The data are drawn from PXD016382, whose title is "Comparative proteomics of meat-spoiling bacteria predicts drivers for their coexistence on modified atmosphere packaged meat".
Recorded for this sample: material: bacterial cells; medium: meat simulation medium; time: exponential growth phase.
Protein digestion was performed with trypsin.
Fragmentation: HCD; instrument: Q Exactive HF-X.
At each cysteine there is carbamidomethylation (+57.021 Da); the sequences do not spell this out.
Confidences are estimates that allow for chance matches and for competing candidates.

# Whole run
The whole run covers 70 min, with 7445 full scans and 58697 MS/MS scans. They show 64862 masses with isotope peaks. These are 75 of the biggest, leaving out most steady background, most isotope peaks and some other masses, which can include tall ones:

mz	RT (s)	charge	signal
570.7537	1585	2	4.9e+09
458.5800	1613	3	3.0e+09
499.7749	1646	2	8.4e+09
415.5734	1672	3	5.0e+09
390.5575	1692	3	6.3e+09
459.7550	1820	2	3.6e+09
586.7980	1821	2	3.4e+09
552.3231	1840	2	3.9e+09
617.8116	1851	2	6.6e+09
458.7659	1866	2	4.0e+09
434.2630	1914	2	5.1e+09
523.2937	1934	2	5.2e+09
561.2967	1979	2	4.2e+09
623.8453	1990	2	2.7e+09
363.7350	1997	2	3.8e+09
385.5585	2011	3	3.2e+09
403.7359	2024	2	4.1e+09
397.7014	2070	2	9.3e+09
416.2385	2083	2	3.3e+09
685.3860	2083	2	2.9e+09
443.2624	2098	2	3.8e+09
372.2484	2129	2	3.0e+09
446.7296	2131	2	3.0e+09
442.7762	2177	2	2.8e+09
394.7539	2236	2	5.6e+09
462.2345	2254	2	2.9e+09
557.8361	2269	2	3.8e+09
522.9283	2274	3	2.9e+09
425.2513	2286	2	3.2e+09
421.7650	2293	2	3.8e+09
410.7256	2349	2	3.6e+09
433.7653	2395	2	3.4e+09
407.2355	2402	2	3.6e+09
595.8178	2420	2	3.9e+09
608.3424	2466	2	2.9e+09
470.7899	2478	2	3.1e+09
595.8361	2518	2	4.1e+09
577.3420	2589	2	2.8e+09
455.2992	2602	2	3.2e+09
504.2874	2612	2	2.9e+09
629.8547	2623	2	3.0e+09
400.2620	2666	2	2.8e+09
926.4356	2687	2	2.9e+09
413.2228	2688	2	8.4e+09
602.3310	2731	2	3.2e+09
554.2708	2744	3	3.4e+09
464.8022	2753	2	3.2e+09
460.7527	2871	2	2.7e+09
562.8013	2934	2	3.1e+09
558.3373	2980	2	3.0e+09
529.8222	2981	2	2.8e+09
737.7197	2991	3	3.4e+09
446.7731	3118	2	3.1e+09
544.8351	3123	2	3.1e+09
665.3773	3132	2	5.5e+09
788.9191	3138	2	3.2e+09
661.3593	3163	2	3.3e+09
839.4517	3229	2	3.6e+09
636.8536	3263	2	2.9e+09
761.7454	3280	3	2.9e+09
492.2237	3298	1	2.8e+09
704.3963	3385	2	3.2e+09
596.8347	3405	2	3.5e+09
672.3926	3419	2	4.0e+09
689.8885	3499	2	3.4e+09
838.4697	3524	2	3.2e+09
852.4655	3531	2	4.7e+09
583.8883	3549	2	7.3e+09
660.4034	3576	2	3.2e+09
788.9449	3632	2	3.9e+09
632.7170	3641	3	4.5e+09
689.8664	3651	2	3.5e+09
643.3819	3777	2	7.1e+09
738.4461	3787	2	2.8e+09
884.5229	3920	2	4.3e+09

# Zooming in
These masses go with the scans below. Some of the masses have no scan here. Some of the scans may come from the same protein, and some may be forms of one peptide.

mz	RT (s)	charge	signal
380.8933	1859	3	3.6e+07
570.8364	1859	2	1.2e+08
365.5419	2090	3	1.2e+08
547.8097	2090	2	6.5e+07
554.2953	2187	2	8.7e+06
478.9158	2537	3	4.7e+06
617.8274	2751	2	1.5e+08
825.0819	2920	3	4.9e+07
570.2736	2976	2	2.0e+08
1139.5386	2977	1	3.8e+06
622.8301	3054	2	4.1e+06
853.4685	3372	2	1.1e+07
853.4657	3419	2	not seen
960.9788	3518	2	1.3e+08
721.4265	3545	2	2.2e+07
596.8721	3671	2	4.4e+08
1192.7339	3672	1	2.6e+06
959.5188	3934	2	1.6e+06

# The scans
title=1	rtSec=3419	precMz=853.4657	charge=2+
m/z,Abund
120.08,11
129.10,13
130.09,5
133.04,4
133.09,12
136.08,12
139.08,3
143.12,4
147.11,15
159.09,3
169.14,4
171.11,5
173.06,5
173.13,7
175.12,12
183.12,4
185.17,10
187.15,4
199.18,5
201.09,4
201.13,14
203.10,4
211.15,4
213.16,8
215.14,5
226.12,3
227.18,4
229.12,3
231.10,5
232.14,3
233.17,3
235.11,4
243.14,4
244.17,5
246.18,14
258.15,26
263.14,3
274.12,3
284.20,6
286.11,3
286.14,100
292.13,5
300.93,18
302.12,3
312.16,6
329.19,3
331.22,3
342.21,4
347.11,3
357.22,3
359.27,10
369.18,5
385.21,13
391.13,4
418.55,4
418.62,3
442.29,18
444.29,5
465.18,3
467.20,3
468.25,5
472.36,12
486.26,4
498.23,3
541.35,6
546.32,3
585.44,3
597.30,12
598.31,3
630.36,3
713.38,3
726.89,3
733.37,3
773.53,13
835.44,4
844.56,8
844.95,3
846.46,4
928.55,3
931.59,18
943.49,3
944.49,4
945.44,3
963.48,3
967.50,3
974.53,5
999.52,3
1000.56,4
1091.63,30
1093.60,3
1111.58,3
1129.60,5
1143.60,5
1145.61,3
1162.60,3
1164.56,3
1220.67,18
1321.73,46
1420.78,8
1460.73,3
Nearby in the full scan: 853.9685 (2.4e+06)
Peptide: DGLVTECSASTLLIVK
Confidence: confident
From: D-alanine aminotransferase (dat, A0A1D2L7U6)
Peak annotations: y1+ = 147.11; y2+ = 246.18; y3+ = 359.27; y4+ = 472.36; y5+ = 585.44; y7+ = 773.53; y8+ = 844.56; y9+ = 931.59; y10+ = 1091.63; y10++ = 546.32; y11+ = 1220.67; y12+ = 1321.73; y13+ = 1420.78; b2+ = 173.06; b3+ = 286.14; b4+ = 385.21; b5+ = 486.26; y1-H2O+ = 129.10; y1-NH3+ = 130.09; b5-H2O+ = 468.25; b6-H2O+ = 597.30; a3+ = 258.15; a4+ = 357.22; prec-NH3++ = 844.95; int. GL-CO = 143.12; int. GL = 171.11; int. VT-CO = 173.13; int. VT-H2O = 183.12; int. LV-CO = 185.17; int. TL-CO = 187.15; int. LL-CO = 199.18; int. VT = 201.13; int. TE-CO = 203.10; int. LV = 213.16; int. TL = 215.14; int. LL = 227.18; int. TE = 231.10; int. TEC = 391.13; imm. C(cam) = 133.04

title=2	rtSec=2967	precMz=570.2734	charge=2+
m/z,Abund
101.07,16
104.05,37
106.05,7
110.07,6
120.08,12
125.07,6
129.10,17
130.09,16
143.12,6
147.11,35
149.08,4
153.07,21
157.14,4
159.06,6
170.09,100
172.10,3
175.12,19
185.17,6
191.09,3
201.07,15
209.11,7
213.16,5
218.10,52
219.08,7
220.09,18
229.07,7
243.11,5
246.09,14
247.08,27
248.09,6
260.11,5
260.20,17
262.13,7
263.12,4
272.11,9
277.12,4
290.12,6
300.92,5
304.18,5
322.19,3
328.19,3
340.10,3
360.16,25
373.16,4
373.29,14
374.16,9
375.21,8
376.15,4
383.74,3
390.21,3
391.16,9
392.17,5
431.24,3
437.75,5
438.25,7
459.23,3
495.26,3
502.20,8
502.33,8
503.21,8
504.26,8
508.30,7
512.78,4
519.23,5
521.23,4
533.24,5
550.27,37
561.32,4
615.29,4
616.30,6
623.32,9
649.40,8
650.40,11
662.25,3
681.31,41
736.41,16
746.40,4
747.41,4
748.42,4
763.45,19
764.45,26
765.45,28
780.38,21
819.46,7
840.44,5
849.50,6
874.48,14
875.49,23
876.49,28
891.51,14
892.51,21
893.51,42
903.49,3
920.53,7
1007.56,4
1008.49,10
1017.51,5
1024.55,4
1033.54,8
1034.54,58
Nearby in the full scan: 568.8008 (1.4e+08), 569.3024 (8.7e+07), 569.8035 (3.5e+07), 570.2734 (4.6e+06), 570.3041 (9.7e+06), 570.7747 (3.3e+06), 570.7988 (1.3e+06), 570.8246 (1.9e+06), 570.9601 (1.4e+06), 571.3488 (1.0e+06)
Peptide: MDLVMPYDR
Confidence: confident
From: D-alanine aminotransferase (dat, A0A1D2L7U6)
Peak annotations: y1+ = 175.12; y4+ = 550.27; y5+ = 681.31; y6+ = 780.38; y8+ = 1008.49; b2+ = 247.08; b3+ = 360.16; b4+ = 459.23; y4-NH3+ = 533.24; b2-H2O+ = 229.07; a2+ = 219.08; a4+ = 431.24; imm. M = 104.05
Likely also present: NMQNFELLK/2 at m/z 568.80, with y1+ = 147.11; b2+ = 246.09; y2+ = 260.20; y3+ = 373.29; b3+ = 374.16; y4+ = 502.33; y5+ = 649.40; y6+ = 763.45; y7+ = 891.51

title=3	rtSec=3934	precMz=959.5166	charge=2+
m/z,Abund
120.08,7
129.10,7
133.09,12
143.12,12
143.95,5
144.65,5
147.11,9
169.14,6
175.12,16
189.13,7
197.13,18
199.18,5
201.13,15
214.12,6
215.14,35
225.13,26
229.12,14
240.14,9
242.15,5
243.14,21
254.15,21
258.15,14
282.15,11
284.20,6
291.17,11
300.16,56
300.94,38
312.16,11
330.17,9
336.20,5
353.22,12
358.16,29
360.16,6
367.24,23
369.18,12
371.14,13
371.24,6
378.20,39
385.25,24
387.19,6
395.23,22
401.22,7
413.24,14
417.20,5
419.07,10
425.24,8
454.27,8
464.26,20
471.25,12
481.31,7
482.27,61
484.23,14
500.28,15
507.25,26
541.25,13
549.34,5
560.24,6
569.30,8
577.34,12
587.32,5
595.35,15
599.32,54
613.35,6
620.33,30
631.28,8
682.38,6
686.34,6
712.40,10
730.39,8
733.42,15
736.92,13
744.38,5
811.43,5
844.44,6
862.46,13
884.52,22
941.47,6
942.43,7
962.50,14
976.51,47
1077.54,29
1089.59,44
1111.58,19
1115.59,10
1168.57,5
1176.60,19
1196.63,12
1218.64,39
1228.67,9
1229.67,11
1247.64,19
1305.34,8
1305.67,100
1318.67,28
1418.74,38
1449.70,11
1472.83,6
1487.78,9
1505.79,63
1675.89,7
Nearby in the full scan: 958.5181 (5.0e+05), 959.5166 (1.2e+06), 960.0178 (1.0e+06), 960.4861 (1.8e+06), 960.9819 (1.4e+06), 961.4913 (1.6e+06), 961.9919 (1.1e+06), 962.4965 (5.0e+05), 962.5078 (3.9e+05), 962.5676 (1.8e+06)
Peptide: ELGLSLSEINELLESGSK
Confidence: confident
From: HTH merR-type domain-containing protein (CNY62_12250, A0A1D2LW98)
Peak annotations: y1+ = 147.11; y3+ = 291.17; y4+ = 378.20; y5+ = 507.25; y6+ = 620.33; y7+ = 733.42; y8+ = 862.46; y9+ = 976.51; y10+ = 1089.59; y11+ = 1218.64; y12+ = 1305.67; y13+ = 1418.74; y14+ = 1505.79; y16+ = 1675.89; b2+ = 243.14; b3+ = 300.16; b4+ = 413.24; b5+ = 500.28; y1-H2O+ = 129.10; y8-H2O+ = 844.44; y14-H2O+ = 1487.78; b2-H2O+ = 225.13; b3-H2O+ = 282.15; b4-H2O+ = 395.23; b5-H2O+ = 482.27; b6-H2O+ = 595.35; b7-H2O+ = 682.38; b8-H2O+ = 811.43; a2+ = 215.14; a4+ = 385.25; int. LS = 201.13; int. GLS-H2O = 240.14; int. GLS = 258.15; int. LGL = 284.20; int. LSE-H2O = 312.16; int. LSE = 330.17; int. LGLS = 371.24; int. LESG = 387.19
Likely also present: IDELMAAVDSYIPTPER/2 at m/z 960.48, with y1+ = 175.12; b2+ = 229.12; b3+ = 358.16; y3+ = 401.22; b4+ = 471.25; y5+ = 599.32; y8+ = 962.50; y9+ = 1077.54; y10+ = 1176.60; y11+ = 1247.64; y12+ = 1318.67

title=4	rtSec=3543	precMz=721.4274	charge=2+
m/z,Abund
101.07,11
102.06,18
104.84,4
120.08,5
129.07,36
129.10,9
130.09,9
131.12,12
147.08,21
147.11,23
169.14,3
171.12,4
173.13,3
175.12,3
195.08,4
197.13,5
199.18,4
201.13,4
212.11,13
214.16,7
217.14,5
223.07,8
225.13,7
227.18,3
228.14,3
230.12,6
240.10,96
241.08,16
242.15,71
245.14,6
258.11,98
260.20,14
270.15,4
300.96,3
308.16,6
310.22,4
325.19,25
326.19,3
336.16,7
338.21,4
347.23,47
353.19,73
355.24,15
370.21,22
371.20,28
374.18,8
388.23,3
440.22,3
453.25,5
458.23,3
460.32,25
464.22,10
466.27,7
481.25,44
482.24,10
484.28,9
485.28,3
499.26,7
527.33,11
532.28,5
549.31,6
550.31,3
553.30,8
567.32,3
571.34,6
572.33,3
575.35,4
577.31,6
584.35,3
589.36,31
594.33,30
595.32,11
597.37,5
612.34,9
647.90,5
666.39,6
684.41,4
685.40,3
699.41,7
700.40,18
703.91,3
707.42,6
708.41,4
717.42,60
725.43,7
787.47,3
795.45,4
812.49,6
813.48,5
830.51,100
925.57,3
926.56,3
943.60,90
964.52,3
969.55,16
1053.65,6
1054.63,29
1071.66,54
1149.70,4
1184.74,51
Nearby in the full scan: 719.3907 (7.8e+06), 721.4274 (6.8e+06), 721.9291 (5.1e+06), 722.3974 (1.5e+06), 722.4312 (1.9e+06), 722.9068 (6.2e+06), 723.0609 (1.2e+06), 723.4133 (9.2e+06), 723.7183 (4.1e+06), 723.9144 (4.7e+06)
Peptide: EQLQLLQELSLK
Confidence: confident
From: XRE family transcriptional regulator (CNY62_03400, A0A291BWE1)
Peak annotations: y1+ = 147.11; y2+ = 260.20; y3+ = 347.23; y4+ = 460.32; y5+ = 589.36; y6+ = 717.42; y7+ = 830.51; y8+ = 943.60; y9+ = 1071.66; y10+ = 1184.74; b2+ = 258.11; b3+ = 371.20; b4+ = 499.26; b5+ = 612.34; b6+ = 725.43; y1-H2O+ = 129.10; y1-NH3+ = 130.09; y5-NH3+ = 572.33; y6-H2O+ = 699.41; y6-NH3+ = 700.40; y7-NH3+ = 813.48; y8-NH3+ = 926.56; y9-H2O+ = 1053.65; y9-NH3+ = 1054.63; y9-H2O++ = 527.33; y11-H2O++ = 647.90; b2-H2O+ = 240.10; b2-NH3+ = 241.08; b3-H2O+ = 353.19; b4-H2O+ = 481.25; b5-H2O+ = 594.33; b6-H2O+ = 707.42; b8-H2O+ = 964.52; a1+ = 102.06; a2+ = 230.12; a5+ = 584.35; int. LS-CO = 173.13; int. LL-CO = 199.18; int. LS = 201.13; int. QL-CO = 214.16; int. LL = 227.18; int. QL = 242.15; int. LQL = 355.24; int. QLQ = 370.21; int. QELS = 458.23; int. LLQE = 484.28; imm. Q = 101.07

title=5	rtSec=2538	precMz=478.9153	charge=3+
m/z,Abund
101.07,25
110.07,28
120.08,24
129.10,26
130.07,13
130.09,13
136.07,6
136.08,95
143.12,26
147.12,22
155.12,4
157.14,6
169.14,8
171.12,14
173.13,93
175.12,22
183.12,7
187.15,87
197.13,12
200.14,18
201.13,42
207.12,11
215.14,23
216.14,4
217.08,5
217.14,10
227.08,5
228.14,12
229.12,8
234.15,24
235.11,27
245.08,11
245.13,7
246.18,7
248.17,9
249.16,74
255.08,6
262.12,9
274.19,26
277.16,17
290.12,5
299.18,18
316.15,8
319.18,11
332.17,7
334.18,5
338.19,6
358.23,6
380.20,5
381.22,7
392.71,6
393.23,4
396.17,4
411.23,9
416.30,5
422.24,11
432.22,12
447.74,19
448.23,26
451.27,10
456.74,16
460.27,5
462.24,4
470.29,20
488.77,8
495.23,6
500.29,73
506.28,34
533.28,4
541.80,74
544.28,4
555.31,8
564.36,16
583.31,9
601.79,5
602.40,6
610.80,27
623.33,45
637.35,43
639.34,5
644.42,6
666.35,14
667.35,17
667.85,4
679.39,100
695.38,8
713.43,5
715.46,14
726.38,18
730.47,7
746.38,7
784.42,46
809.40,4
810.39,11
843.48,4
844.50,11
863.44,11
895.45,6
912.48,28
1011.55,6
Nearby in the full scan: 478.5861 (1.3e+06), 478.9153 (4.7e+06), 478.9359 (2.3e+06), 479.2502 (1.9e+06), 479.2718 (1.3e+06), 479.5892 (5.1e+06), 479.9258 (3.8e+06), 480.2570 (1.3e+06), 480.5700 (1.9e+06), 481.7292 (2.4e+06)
Peptide: TLDELHSLDYTK
Confidence: confident
From: LysR family transcriptional regulator (BTBSAS_80106, A0A1D2LWC2)
Peak annotations: y1+ = 147.12; y2+ = 248.17; y3+ = 411.23; y5+ = 639.34; y6+ = 726.38; y7+ = 863.44; y7++ = 432.22; y8++ = 488.77; y10++ = 610.80; b2+ = 215.14; y1-H2O+ = 129.10; y1-NH3+ = 130.09; y9-H2O++ = 544.28; y10-H2O++ = 601.79; b2-H2O+ = 197.13; a2+ = 187.15; int. SLD = 316.15; int. LHS = 338.19; int. ELH = 380.20; int. LHSL = 451.27; int. DELH = 495.23; imm. H = 110.07; imm. Y = 136.08

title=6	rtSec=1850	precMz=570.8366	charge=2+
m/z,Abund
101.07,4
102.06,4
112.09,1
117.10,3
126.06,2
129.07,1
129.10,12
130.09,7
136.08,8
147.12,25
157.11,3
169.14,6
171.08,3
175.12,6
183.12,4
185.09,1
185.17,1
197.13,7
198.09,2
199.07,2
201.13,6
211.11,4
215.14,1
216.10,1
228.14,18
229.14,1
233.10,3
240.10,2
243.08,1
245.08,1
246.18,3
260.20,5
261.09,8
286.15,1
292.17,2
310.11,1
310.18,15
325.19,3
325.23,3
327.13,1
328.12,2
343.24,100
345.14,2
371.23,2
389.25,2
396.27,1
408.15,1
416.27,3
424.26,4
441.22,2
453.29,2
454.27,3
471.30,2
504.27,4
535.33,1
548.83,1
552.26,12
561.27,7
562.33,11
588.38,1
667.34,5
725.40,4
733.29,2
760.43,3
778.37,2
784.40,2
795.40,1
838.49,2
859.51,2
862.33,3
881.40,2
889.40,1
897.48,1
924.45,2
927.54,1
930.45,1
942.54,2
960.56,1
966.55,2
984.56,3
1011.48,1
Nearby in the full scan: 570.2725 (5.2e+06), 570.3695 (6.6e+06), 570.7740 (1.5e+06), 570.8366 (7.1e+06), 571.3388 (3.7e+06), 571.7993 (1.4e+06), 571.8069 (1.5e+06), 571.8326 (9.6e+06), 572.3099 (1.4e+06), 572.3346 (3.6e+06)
Peptide: RGPITAEIQR
Confidence: fairly confident
From: D-alanine aminotransferase (dat, A0A1D2L7U6)
Peak annotations: y1+ = 175.12; y3+ = 416.27; y8+ = 927.54; y9+ = 984.56; b7+ = 725.40; b8+ = 838.49; b9+ = 966.55; y1-H2O+ = 157.11; y2-NH3+ = 286.15; prec-NH3++ = 562.33; imm. Q = 101.07; imm. E = 102.06; imm. R-NH3 = 112.09

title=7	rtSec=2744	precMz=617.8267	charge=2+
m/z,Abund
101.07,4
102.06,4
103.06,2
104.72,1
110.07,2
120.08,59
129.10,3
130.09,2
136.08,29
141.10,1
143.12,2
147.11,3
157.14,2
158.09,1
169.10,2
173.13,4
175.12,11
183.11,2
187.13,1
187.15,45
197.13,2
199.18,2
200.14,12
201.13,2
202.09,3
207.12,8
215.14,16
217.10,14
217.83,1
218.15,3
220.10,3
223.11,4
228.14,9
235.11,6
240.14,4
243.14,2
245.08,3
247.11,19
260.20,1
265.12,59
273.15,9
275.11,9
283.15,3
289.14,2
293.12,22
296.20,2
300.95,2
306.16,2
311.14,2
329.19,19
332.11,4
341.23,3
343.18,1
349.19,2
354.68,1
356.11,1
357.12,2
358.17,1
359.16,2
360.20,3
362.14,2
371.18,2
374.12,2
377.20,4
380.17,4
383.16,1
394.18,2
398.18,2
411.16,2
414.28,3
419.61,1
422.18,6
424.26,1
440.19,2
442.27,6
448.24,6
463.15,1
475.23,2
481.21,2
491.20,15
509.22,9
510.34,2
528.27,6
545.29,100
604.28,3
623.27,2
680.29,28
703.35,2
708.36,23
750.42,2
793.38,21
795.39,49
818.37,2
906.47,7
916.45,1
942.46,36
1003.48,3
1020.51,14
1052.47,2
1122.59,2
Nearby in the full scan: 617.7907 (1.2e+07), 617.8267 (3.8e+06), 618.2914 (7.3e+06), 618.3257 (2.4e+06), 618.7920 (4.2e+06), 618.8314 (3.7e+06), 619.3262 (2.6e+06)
Peptide: TLNLIGNCMAK
Confidence: confident
From: D-alanine aminotransferase (dat, A0A1D2L7U6)
Peak annotations: y1+ = 147.11; y2+ = 218.15; y3+ = 349.19; y5+ = 623.27; y6+ = 680.29; y7+ = 793.38; y8+ = 906.47; y9+ = 1020.51; b2+ = 215.14; b3+ = 329.19; b4+ = 442.27; y1-H2O+ = 129.10; y1-NH3+ = 130.09; y2-H2O+ = 200.14; y2-NH3+ = 201.13; y9-NH3+ = 1003.48; b2-H2O+ = 197.13; b4-H2O+ = 424.26; a2+ = 187.15; a4+ = 414.28; int. GNC = 332.11; int. LNL = 341.23; int. GNCM = 463.15
Likely also present: EYFSYPAAMR/2 at m/z 617.79, with y1+ = 175.12; b2+ = 293.12; y2+ = 306.16; y3+ = 377.20; b3+ = 440.19; y4+ = 448.24; y5+ = 545.29; y6+ = 708.36; y7+ = 795.39; y8+ = 942.46

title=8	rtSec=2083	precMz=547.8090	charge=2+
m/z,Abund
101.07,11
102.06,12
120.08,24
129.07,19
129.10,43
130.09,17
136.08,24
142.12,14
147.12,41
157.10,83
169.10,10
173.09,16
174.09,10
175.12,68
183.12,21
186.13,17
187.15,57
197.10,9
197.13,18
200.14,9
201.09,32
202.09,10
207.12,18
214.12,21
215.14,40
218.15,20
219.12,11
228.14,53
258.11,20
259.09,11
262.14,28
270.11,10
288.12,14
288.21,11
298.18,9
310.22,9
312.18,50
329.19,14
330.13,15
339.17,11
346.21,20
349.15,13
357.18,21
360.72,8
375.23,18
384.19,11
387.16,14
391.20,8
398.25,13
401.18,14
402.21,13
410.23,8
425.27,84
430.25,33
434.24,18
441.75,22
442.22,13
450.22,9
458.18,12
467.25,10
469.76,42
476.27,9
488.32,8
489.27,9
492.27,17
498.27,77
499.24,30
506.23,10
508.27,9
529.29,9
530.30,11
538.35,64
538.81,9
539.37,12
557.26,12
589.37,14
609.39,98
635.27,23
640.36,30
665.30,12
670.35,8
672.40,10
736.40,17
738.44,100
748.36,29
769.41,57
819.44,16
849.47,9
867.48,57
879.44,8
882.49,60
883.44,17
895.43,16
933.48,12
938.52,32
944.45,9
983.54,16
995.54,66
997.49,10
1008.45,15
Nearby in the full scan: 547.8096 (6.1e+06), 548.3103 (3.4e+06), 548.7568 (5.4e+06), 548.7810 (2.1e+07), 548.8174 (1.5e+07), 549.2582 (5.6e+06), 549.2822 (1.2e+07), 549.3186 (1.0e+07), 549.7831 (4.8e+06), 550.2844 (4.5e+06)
Peptide: VGAEEAILHR
Confidence: confident
From: D-alanine aminotransferase (dat, A0A1D2L7U6)
Peak annotations: y1+ = 175.12; y2+ = 312.18; y3+ = 425.27; y4+ = 538.35; y5+ = 609.39; y6+ = 738.44; y7+ = 867.48; y7++ = 434.24; y8+ = 938.52; y8++ = 469.76; y9+ = 995.54; y9++ = 498.27; b2+ = 157.10; b3+ = 228.14; b4+ = 357.18; b6+ = 557.26; b7+ = 670.35; y6-H2O++ = 360.72; y7-H2O+ = 849.47; y9-H2O++ = 489.27; b4-H2O+ = 339.17; a2+ = 129.10; a3+ = 200.14; a4+ = 329.19; prec-H2O++ = 538.81; int. GAE = 258.11; int. AEE = 330.13; int. GAEE = 387.16; int. AEEA = 401.18; imm. E = 102.06
Likely also present: NSFIEDSER/2 at m/z 548.76, with b2+ = 202.09; b3+ = 349.15; y3+ = 391.20; y4+ = 506.23; y5+ = 635.27; y6+ = 748.36; y7+ = 895.43

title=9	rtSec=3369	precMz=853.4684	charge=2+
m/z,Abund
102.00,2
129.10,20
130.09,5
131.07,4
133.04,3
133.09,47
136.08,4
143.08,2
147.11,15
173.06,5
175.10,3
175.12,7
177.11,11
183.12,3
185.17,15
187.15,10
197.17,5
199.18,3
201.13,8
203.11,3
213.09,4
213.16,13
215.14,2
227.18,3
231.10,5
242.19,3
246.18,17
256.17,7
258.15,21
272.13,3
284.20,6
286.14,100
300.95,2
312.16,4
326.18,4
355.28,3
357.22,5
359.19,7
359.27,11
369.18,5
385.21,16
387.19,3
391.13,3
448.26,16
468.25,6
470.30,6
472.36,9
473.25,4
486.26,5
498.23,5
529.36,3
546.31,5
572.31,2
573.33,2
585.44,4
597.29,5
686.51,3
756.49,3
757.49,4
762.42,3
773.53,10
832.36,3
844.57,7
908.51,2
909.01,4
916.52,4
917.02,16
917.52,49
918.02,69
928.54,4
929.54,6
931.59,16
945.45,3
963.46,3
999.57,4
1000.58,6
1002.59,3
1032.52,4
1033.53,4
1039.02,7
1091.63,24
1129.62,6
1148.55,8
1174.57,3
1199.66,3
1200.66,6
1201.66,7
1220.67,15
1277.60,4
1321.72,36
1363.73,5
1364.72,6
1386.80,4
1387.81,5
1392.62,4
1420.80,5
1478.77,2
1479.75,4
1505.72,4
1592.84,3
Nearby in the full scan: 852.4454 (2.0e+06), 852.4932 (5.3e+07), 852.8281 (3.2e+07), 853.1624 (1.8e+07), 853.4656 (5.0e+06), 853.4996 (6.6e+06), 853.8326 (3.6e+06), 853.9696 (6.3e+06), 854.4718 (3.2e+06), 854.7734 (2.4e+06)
Same precursor as scan 1. The peaks in common include scan 1's y5+, y7+, y9+, y10+, y10++, y11+, y12+ and y13+.
Peptide: DGLVTECSASTLLIVK
Confidence: confident
From: D-alanine aminotransferase (dat, A0A1D2L7U6)
Peak annotations: y1+ = 147.11; y2+ = 246.18; y3+ = 359.27; y5+ = 585.44; y7+ = 773.53; y9+ = 931.59; y10+ = 1091.63; y10++ = 546.31; y11+ = 1220.67; y12+ = 1321.72; y13+ = 1420.80; b2+ = 173.06; b3+ = 286.14; b4+ = 385.21; b5+ = 486.26; y1-H2O+ = 129.10; y1-NH3+ = 130.09; b5-H2O+ = 468.25; b6-H2O+ = 597.29; a3+ = 258.15; a4+ = 357.22; int. TEC = 391.13; imm. C(cam) = 133.04
Likely also present: VLAAEPDLFVLDEPTTGMDKENR/3 at m/z 854.10, with y1+ = 175.12; b2+ = 213.16; b3+ = 284.20; y10+ = 1148.55; y11+ = 1277.60; y12+ = 1392.62

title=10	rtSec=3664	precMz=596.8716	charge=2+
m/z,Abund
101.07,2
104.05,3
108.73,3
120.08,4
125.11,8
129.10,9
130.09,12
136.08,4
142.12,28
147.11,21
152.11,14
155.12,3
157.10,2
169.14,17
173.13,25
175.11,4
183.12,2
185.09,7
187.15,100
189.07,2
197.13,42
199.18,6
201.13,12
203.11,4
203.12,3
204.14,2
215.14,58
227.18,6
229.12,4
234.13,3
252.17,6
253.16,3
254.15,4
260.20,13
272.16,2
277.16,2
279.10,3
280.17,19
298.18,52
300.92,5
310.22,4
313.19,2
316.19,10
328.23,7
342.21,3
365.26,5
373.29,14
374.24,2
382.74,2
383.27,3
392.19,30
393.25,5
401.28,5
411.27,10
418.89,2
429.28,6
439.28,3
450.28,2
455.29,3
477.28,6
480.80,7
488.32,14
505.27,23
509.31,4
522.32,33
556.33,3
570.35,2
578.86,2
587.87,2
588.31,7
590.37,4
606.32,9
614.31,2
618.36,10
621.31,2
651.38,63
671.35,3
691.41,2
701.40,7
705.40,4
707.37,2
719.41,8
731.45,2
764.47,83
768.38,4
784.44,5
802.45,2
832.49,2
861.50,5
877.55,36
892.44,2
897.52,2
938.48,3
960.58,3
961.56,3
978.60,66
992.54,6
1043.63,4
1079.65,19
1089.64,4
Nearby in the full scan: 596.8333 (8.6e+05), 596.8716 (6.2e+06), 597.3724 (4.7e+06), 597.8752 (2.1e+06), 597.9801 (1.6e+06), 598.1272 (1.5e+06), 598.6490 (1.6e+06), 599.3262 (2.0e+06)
Peptide: LTTLIYDLIK
Confidence: confident
From: D-alanine aminotransferase (dat, A0A1D2L7U6)
Peak annotations: y1+ = 147.11; y2+ = 260.20; y3+ = 373.29; y4+ = 488.32; y5+ = 651.38; y6+ = 764.47; y6++ = 382.74; y7+ = 877.55; y7++ = 439.28; y8+ = 978.60; y9+ = 1079.65; b2+ = 215.14; b3+ = 316.19; b4+ = 429.28; y1-H2O+ = 129.10; y1-NH3+ = 130.09; y8-H2O++ = 480.80; b2-H2O+ = 197.13; b3-H2O+ = 298.18; b4-H2O+ = 411.27; b7-H2O+ = 802.45; a2+ = 187.15; a4+ = 401.28; prec-H2O++ = 587.87; int. TT-CO = 175.11; int. TT-H2O = 185.09; int. LI-CO = 199.18; int. DL-CO = 201.13; int. TT = 203.11; int. LI = 227.18; int. DL = 229.12; int. IY = 277.16; int. YD = 279.10; int. TLI-H2O = 310.22; int. TLI = 328.23; int. DLI = 342.21; int. IYD = 392.19; int. LIYD = 505.27; imm. Y = 136.08

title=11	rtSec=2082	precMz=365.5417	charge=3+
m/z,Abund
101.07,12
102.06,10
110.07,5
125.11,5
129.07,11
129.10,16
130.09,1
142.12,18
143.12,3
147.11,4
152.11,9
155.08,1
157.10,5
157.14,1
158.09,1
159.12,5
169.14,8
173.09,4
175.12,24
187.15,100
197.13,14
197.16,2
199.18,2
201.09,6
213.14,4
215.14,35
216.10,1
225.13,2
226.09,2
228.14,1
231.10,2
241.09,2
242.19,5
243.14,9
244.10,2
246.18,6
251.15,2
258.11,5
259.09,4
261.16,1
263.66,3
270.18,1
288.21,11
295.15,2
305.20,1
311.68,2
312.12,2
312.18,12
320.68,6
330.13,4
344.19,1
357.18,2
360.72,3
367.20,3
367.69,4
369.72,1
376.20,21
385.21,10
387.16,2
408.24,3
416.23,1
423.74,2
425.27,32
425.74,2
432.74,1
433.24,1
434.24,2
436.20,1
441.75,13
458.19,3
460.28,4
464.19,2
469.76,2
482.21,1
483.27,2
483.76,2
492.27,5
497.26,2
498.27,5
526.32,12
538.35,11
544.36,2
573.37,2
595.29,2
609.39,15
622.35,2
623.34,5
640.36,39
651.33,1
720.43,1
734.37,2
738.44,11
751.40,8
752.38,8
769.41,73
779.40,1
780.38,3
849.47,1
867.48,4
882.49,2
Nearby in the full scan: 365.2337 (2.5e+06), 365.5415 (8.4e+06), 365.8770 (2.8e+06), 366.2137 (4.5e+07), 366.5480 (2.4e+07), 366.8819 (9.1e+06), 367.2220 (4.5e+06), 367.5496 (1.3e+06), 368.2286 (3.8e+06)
Same neutral mass as scan 8, in a different charge state and at about the same time. Recurring here: that scan's y3+, y4+, y5+, y6+, y7+, y7++, y8++ and y9++.
Peptide: VGAEEAILHR
Confidence: confident
From: D-alanine aminotransferase (dat, A0A1D2L7U6)
Peak annotations: y1+ = 175.12; y2+ = 312.18; y3+ = 425.27; y3++ = 213.14; y4+ = 538.35; y5+ = 609.39; y5++ = 305.20; y6+ = 738.44; y6++ = 369.72; y7+ = 867.48; y7++ = 434.24; y8++ = 469.76; y9++ = 498.27; b2+ = 157.10; b3+ = 228.14; b4+ = 357.18; y1-NH3+ = 158.09; y2-NH3+ = 295.15; y3-NH3+ = 408.24; y6-H2O+ = 720.43; y6-H2O++ = 360.72; y7-H2O+ = 849.47; a2+ = 129.10; int. GAE = 258.11; int. AEE-H2O = 312.12; int. AEE = 330.13; int. GAEE = 387.16; imm. E = 102.06; imm. H = 110.07
Likely also present: LTIENTHLR/3 at m/z 366.21, with b2+ = 215.14; y2+ = 288.21; y4+ = 526.32; y5+ = 640.36; y6+ = 769.41; y7+ = 882.49

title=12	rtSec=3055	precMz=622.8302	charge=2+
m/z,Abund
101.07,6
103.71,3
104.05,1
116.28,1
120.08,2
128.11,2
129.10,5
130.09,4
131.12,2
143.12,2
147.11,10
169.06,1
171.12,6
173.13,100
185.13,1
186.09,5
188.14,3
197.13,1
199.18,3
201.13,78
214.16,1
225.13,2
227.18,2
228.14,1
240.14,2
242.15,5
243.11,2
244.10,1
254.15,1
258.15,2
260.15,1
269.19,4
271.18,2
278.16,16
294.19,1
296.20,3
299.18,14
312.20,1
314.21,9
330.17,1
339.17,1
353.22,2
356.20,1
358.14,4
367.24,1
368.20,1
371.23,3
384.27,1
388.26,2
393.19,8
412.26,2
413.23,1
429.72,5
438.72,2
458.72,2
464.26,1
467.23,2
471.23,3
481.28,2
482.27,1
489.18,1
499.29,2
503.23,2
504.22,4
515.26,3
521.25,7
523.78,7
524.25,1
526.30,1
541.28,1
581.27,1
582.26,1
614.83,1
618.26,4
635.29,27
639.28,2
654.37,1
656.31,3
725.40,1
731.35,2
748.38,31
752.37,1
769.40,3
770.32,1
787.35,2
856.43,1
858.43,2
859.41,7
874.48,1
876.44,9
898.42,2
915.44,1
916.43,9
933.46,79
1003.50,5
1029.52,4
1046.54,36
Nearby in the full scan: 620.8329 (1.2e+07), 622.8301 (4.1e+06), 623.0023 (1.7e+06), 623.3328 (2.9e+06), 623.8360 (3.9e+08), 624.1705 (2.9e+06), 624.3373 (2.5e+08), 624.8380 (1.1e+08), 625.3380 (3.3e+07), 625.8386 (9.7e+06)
Peptide: IQFMLNYSTK
Confidence: fairly confident
From: LysR family transcriptional regulator (BTBSAS_80106, A0A1D2LWC2)
Peak annotations: y1+ = 147.11; y7+ = 856.43; y8+ = 1003.50; b2+ = 242.15; y1-NH3+ = 130.09; b2-NH3+ = 225.13; b4-NH3+ = 503.23; a2+ = 214.16; imm. M = 104.05; imm. F = 120.08

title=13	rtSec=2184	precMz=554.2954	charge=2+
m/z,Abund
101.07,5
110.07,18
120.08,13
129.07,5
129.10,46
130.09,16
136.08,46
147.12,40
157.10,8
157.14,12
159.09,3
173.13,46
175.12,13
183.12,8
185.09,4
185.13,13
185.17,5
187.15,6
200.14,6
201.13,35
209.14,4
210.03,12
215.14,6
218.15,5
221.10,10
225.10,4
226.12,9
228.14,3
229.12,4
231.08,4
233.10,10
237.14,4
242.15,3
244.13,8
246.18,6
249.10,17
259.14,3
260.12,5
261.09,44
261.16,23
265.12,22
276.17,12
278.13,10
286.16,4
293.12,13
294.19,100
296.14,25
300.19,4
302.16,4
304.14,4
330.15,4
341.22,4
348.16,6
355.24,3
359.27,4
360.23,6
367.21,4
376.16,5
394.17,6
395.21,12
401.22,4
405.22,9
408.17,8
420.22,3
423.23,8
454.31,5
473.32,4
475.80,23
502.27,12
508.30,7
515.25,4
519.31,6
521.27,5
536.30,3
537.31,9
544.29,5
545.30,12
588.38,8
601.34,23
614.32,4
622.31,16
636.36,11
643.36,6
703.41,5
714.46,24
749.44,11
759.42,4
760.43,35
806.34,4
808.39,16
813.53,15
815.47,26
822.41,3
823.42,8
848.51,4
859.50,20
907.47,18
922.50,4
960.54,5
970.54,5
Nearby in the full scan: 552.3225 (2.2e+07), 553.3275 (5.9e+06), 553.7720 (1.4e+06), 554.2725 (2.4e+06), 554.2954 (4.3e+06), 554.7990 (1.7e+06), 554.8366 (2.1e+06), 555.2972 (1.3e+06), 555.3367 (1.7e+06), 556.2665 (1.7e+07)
Peptide: TVVWTTSDAK
Confidence: confident
From: BIG2 domain-containing protein (CNY62_02435, A0A1D2KDJ9)
Peak annotations: y1+ = 147.12; y2+ = 218.15; y4+ = 420.22; y5+ = 521.27; y6+ = 622.31; y7+ = 808.39; y8+ = 907.47; b2+ = 201.13; b3+ = 300.19; y1-H2O+ = 129.10; y1-NH3+ = 130.09; y2-H2O+ = 200.14; b2-H2O+ = 183.12; a2+ = 173.13; imm. W = 159.09

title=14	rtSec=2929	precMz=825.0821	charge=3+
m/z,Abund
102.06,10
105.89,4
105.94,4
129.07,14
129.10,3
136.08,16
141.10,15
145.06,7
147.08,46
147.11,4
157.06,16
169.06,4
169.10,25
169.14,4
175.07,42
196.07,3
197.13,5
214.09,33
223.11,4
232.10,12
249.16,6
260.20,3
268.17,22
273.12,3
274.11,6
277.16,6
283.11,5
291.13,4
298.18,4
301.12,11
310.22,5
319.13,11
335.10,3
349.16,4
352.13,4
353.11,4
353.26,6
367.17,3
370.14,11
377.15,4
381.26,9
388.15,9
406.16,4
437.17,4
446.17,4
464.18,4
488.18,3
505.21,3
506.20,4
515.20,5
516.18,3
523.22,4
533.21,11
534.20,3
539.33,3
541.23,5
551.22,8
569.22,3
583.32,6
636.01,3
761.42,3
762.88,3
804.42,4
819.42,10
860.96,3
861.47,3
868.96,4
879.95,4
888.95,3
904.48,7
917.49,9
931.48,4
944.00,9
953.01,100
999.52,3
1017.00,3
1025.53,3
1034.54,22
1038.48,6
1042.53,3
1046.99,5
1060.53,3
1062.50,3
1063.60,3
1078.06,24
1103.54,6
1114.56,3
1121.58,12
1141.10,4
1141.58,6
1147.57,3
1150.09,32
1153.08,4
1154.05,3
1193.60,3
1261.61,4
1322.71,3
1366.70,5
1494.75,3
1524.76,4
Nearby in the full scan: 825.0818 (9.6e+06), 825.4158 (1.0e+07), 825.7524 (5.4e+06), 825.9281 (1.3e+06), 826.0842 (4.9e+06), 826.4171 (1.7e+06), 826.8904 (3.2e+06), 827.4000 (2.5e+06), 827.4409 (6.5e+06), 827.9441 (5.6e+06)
Peptide: unidentified

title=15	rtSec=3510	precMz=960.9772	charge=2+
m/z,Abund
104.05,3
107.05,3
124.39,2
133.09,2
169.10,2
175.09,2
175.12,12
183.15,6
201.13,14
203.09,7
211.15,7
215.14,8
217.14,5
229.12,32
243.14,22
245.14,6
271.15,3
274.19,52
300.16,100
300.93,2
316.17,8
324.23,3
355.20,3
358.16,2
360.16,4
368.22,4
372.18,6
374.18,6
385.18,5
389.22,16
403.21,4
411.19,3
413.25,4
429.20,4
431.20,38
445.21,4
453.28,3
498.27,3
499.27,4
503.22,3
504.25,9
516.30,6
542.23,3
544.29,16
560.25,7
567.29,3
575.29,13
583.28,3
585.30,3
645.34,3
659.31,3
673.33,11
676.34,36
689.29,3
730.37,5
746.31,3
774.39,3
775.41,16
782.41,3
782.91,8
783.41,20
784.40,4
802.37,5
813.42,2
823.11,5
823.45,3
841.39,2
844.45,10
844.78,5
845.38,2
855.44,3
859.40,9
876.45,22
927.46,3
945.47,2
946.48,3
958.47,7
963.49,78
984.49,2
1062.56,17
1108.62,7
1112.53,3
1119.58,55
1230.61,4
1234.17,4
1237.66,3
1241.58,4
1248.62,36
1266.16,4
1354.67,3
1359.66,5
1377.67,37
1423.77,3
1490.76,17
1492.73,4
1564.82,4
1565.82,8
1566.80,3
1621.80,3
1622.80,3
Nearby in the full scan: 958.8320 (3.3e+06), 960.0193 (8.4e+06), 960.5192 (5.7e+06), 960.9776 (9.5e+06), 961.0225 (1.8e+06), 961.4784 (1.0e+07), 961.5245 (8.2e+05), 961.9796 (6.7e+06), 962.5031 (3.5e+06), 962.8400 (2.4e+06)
Peptide: DLAMLEEGVSTVTADDVR
Confidence: confident
From: D-alanine aminotransferase (dat, A0A1D2L7U6)
Peak annotations: y1+ = 175.12; y2+ = 274.19; y3+ = 389.22; y4+ = 504.25; y5+ = 575.29; y6+ = 676.34; y7+ = 775.41; y8+ = 876.45; y9+ = 963.49; y10+ = 1062.56; y11+ = 1119.58; y12+ = 1248.62; y13+ = 1377.67; y14+ = 1490.76; y15+ = 1621.80; b2+ = 229.12; b3+ = 300.16; b4+ = 431.20; b5+ = 544.29; b6+ = 673.33; b7+ = 802.37; b8+ = 859.40; b9+ = 958.47; y6-NH3+ = 659.31; y9-H2O+ = 945.47; y12-H2O+ = 1230.61; y13-H2O+ = 1359.66; b8-H2O+ = 841.39; a2+ = 201.13; a4+ = 403.21; a5+ = 516.30; a6+ = 645.34; int. AM-CO = 175.09; int. AM = 203.09; int. LE-CO = 215.14; int. ML-CO = 217.14; int. LE = 243.14; int. ML = 245.14; int. LAM = 316.17; int. LEE = 372.18; int. MLE = 374.18; int. LEEG = 429.20; int. AMLE = 445.21; int. MLEE = 503.22; imm. M = 104.05; y9-H2O+ 13C = 946.48; y15+ 13C = 1622.80

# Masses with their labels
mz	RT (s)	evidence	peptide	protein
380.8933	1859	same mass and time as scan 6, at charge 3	RGPITAEIQR	dat
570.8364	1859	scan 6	RGPITAEIQR	dat
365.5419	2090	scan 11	VGAEEAILHR	dat
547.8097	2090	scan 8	VGAEEAILHR	dat
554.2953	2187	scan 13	TVVWTTSDAK	BIG2 domain-containing protein (A0A1D2KDJ9)
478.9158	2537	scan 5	TLDELHSLDYTK	LysR family transcriptional regulator (A0A1D2LWC2)
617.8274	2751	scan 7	TLNLIGNCMAK	dat
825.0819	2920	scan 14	unlabelled	-
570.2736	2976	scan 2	MDLVMPYDR	dat
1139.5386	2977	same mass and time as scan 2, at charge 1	MDLVMPYDR	dat
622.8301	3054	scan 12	IQFMLNYSTK	LysR family transcriptional regulator (A0A1D2LWC2)
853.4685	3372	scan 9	DGLVTECSASTLLIVK	dat
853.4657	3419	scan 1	DGLVTECSASTLLIVK	dat
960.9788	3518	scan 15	DLAMLEEGVSTVTADDVR	dat
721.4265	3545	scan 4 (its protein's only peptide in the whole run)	EQLQLLQELSLK	XRE family transcriptional regulator (A0A291BWE1) (rests on one peptide)
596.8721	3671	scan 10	LTTLIYDLIK	dat
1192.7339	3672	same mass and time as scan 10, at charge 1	LTTLIYDLIK	dat
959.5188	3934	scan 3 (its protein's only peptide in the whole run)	ELGLSLSEINELLESGSK	HTH merR-type domain-containing protein (A0A1D2LW98) (rests on one peptide)

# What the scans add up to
- Scans 1, 2, 6, 7, 8, 9, 10, 11 and 15: 7 peptides of D-alanine aminotransferase (dat, A0A1D2L7U6). These scans cover residues 58-66, 69-78, 121-138, 146-156, 162-187 and 261-270 of its 283 residues.
- Scans 5 and 12: 2 peptides of LysR family transcriptional regulator (BTBSAS_80106, A0A1D2LWC2). These scans cover residues 68-89 of its 289 residues.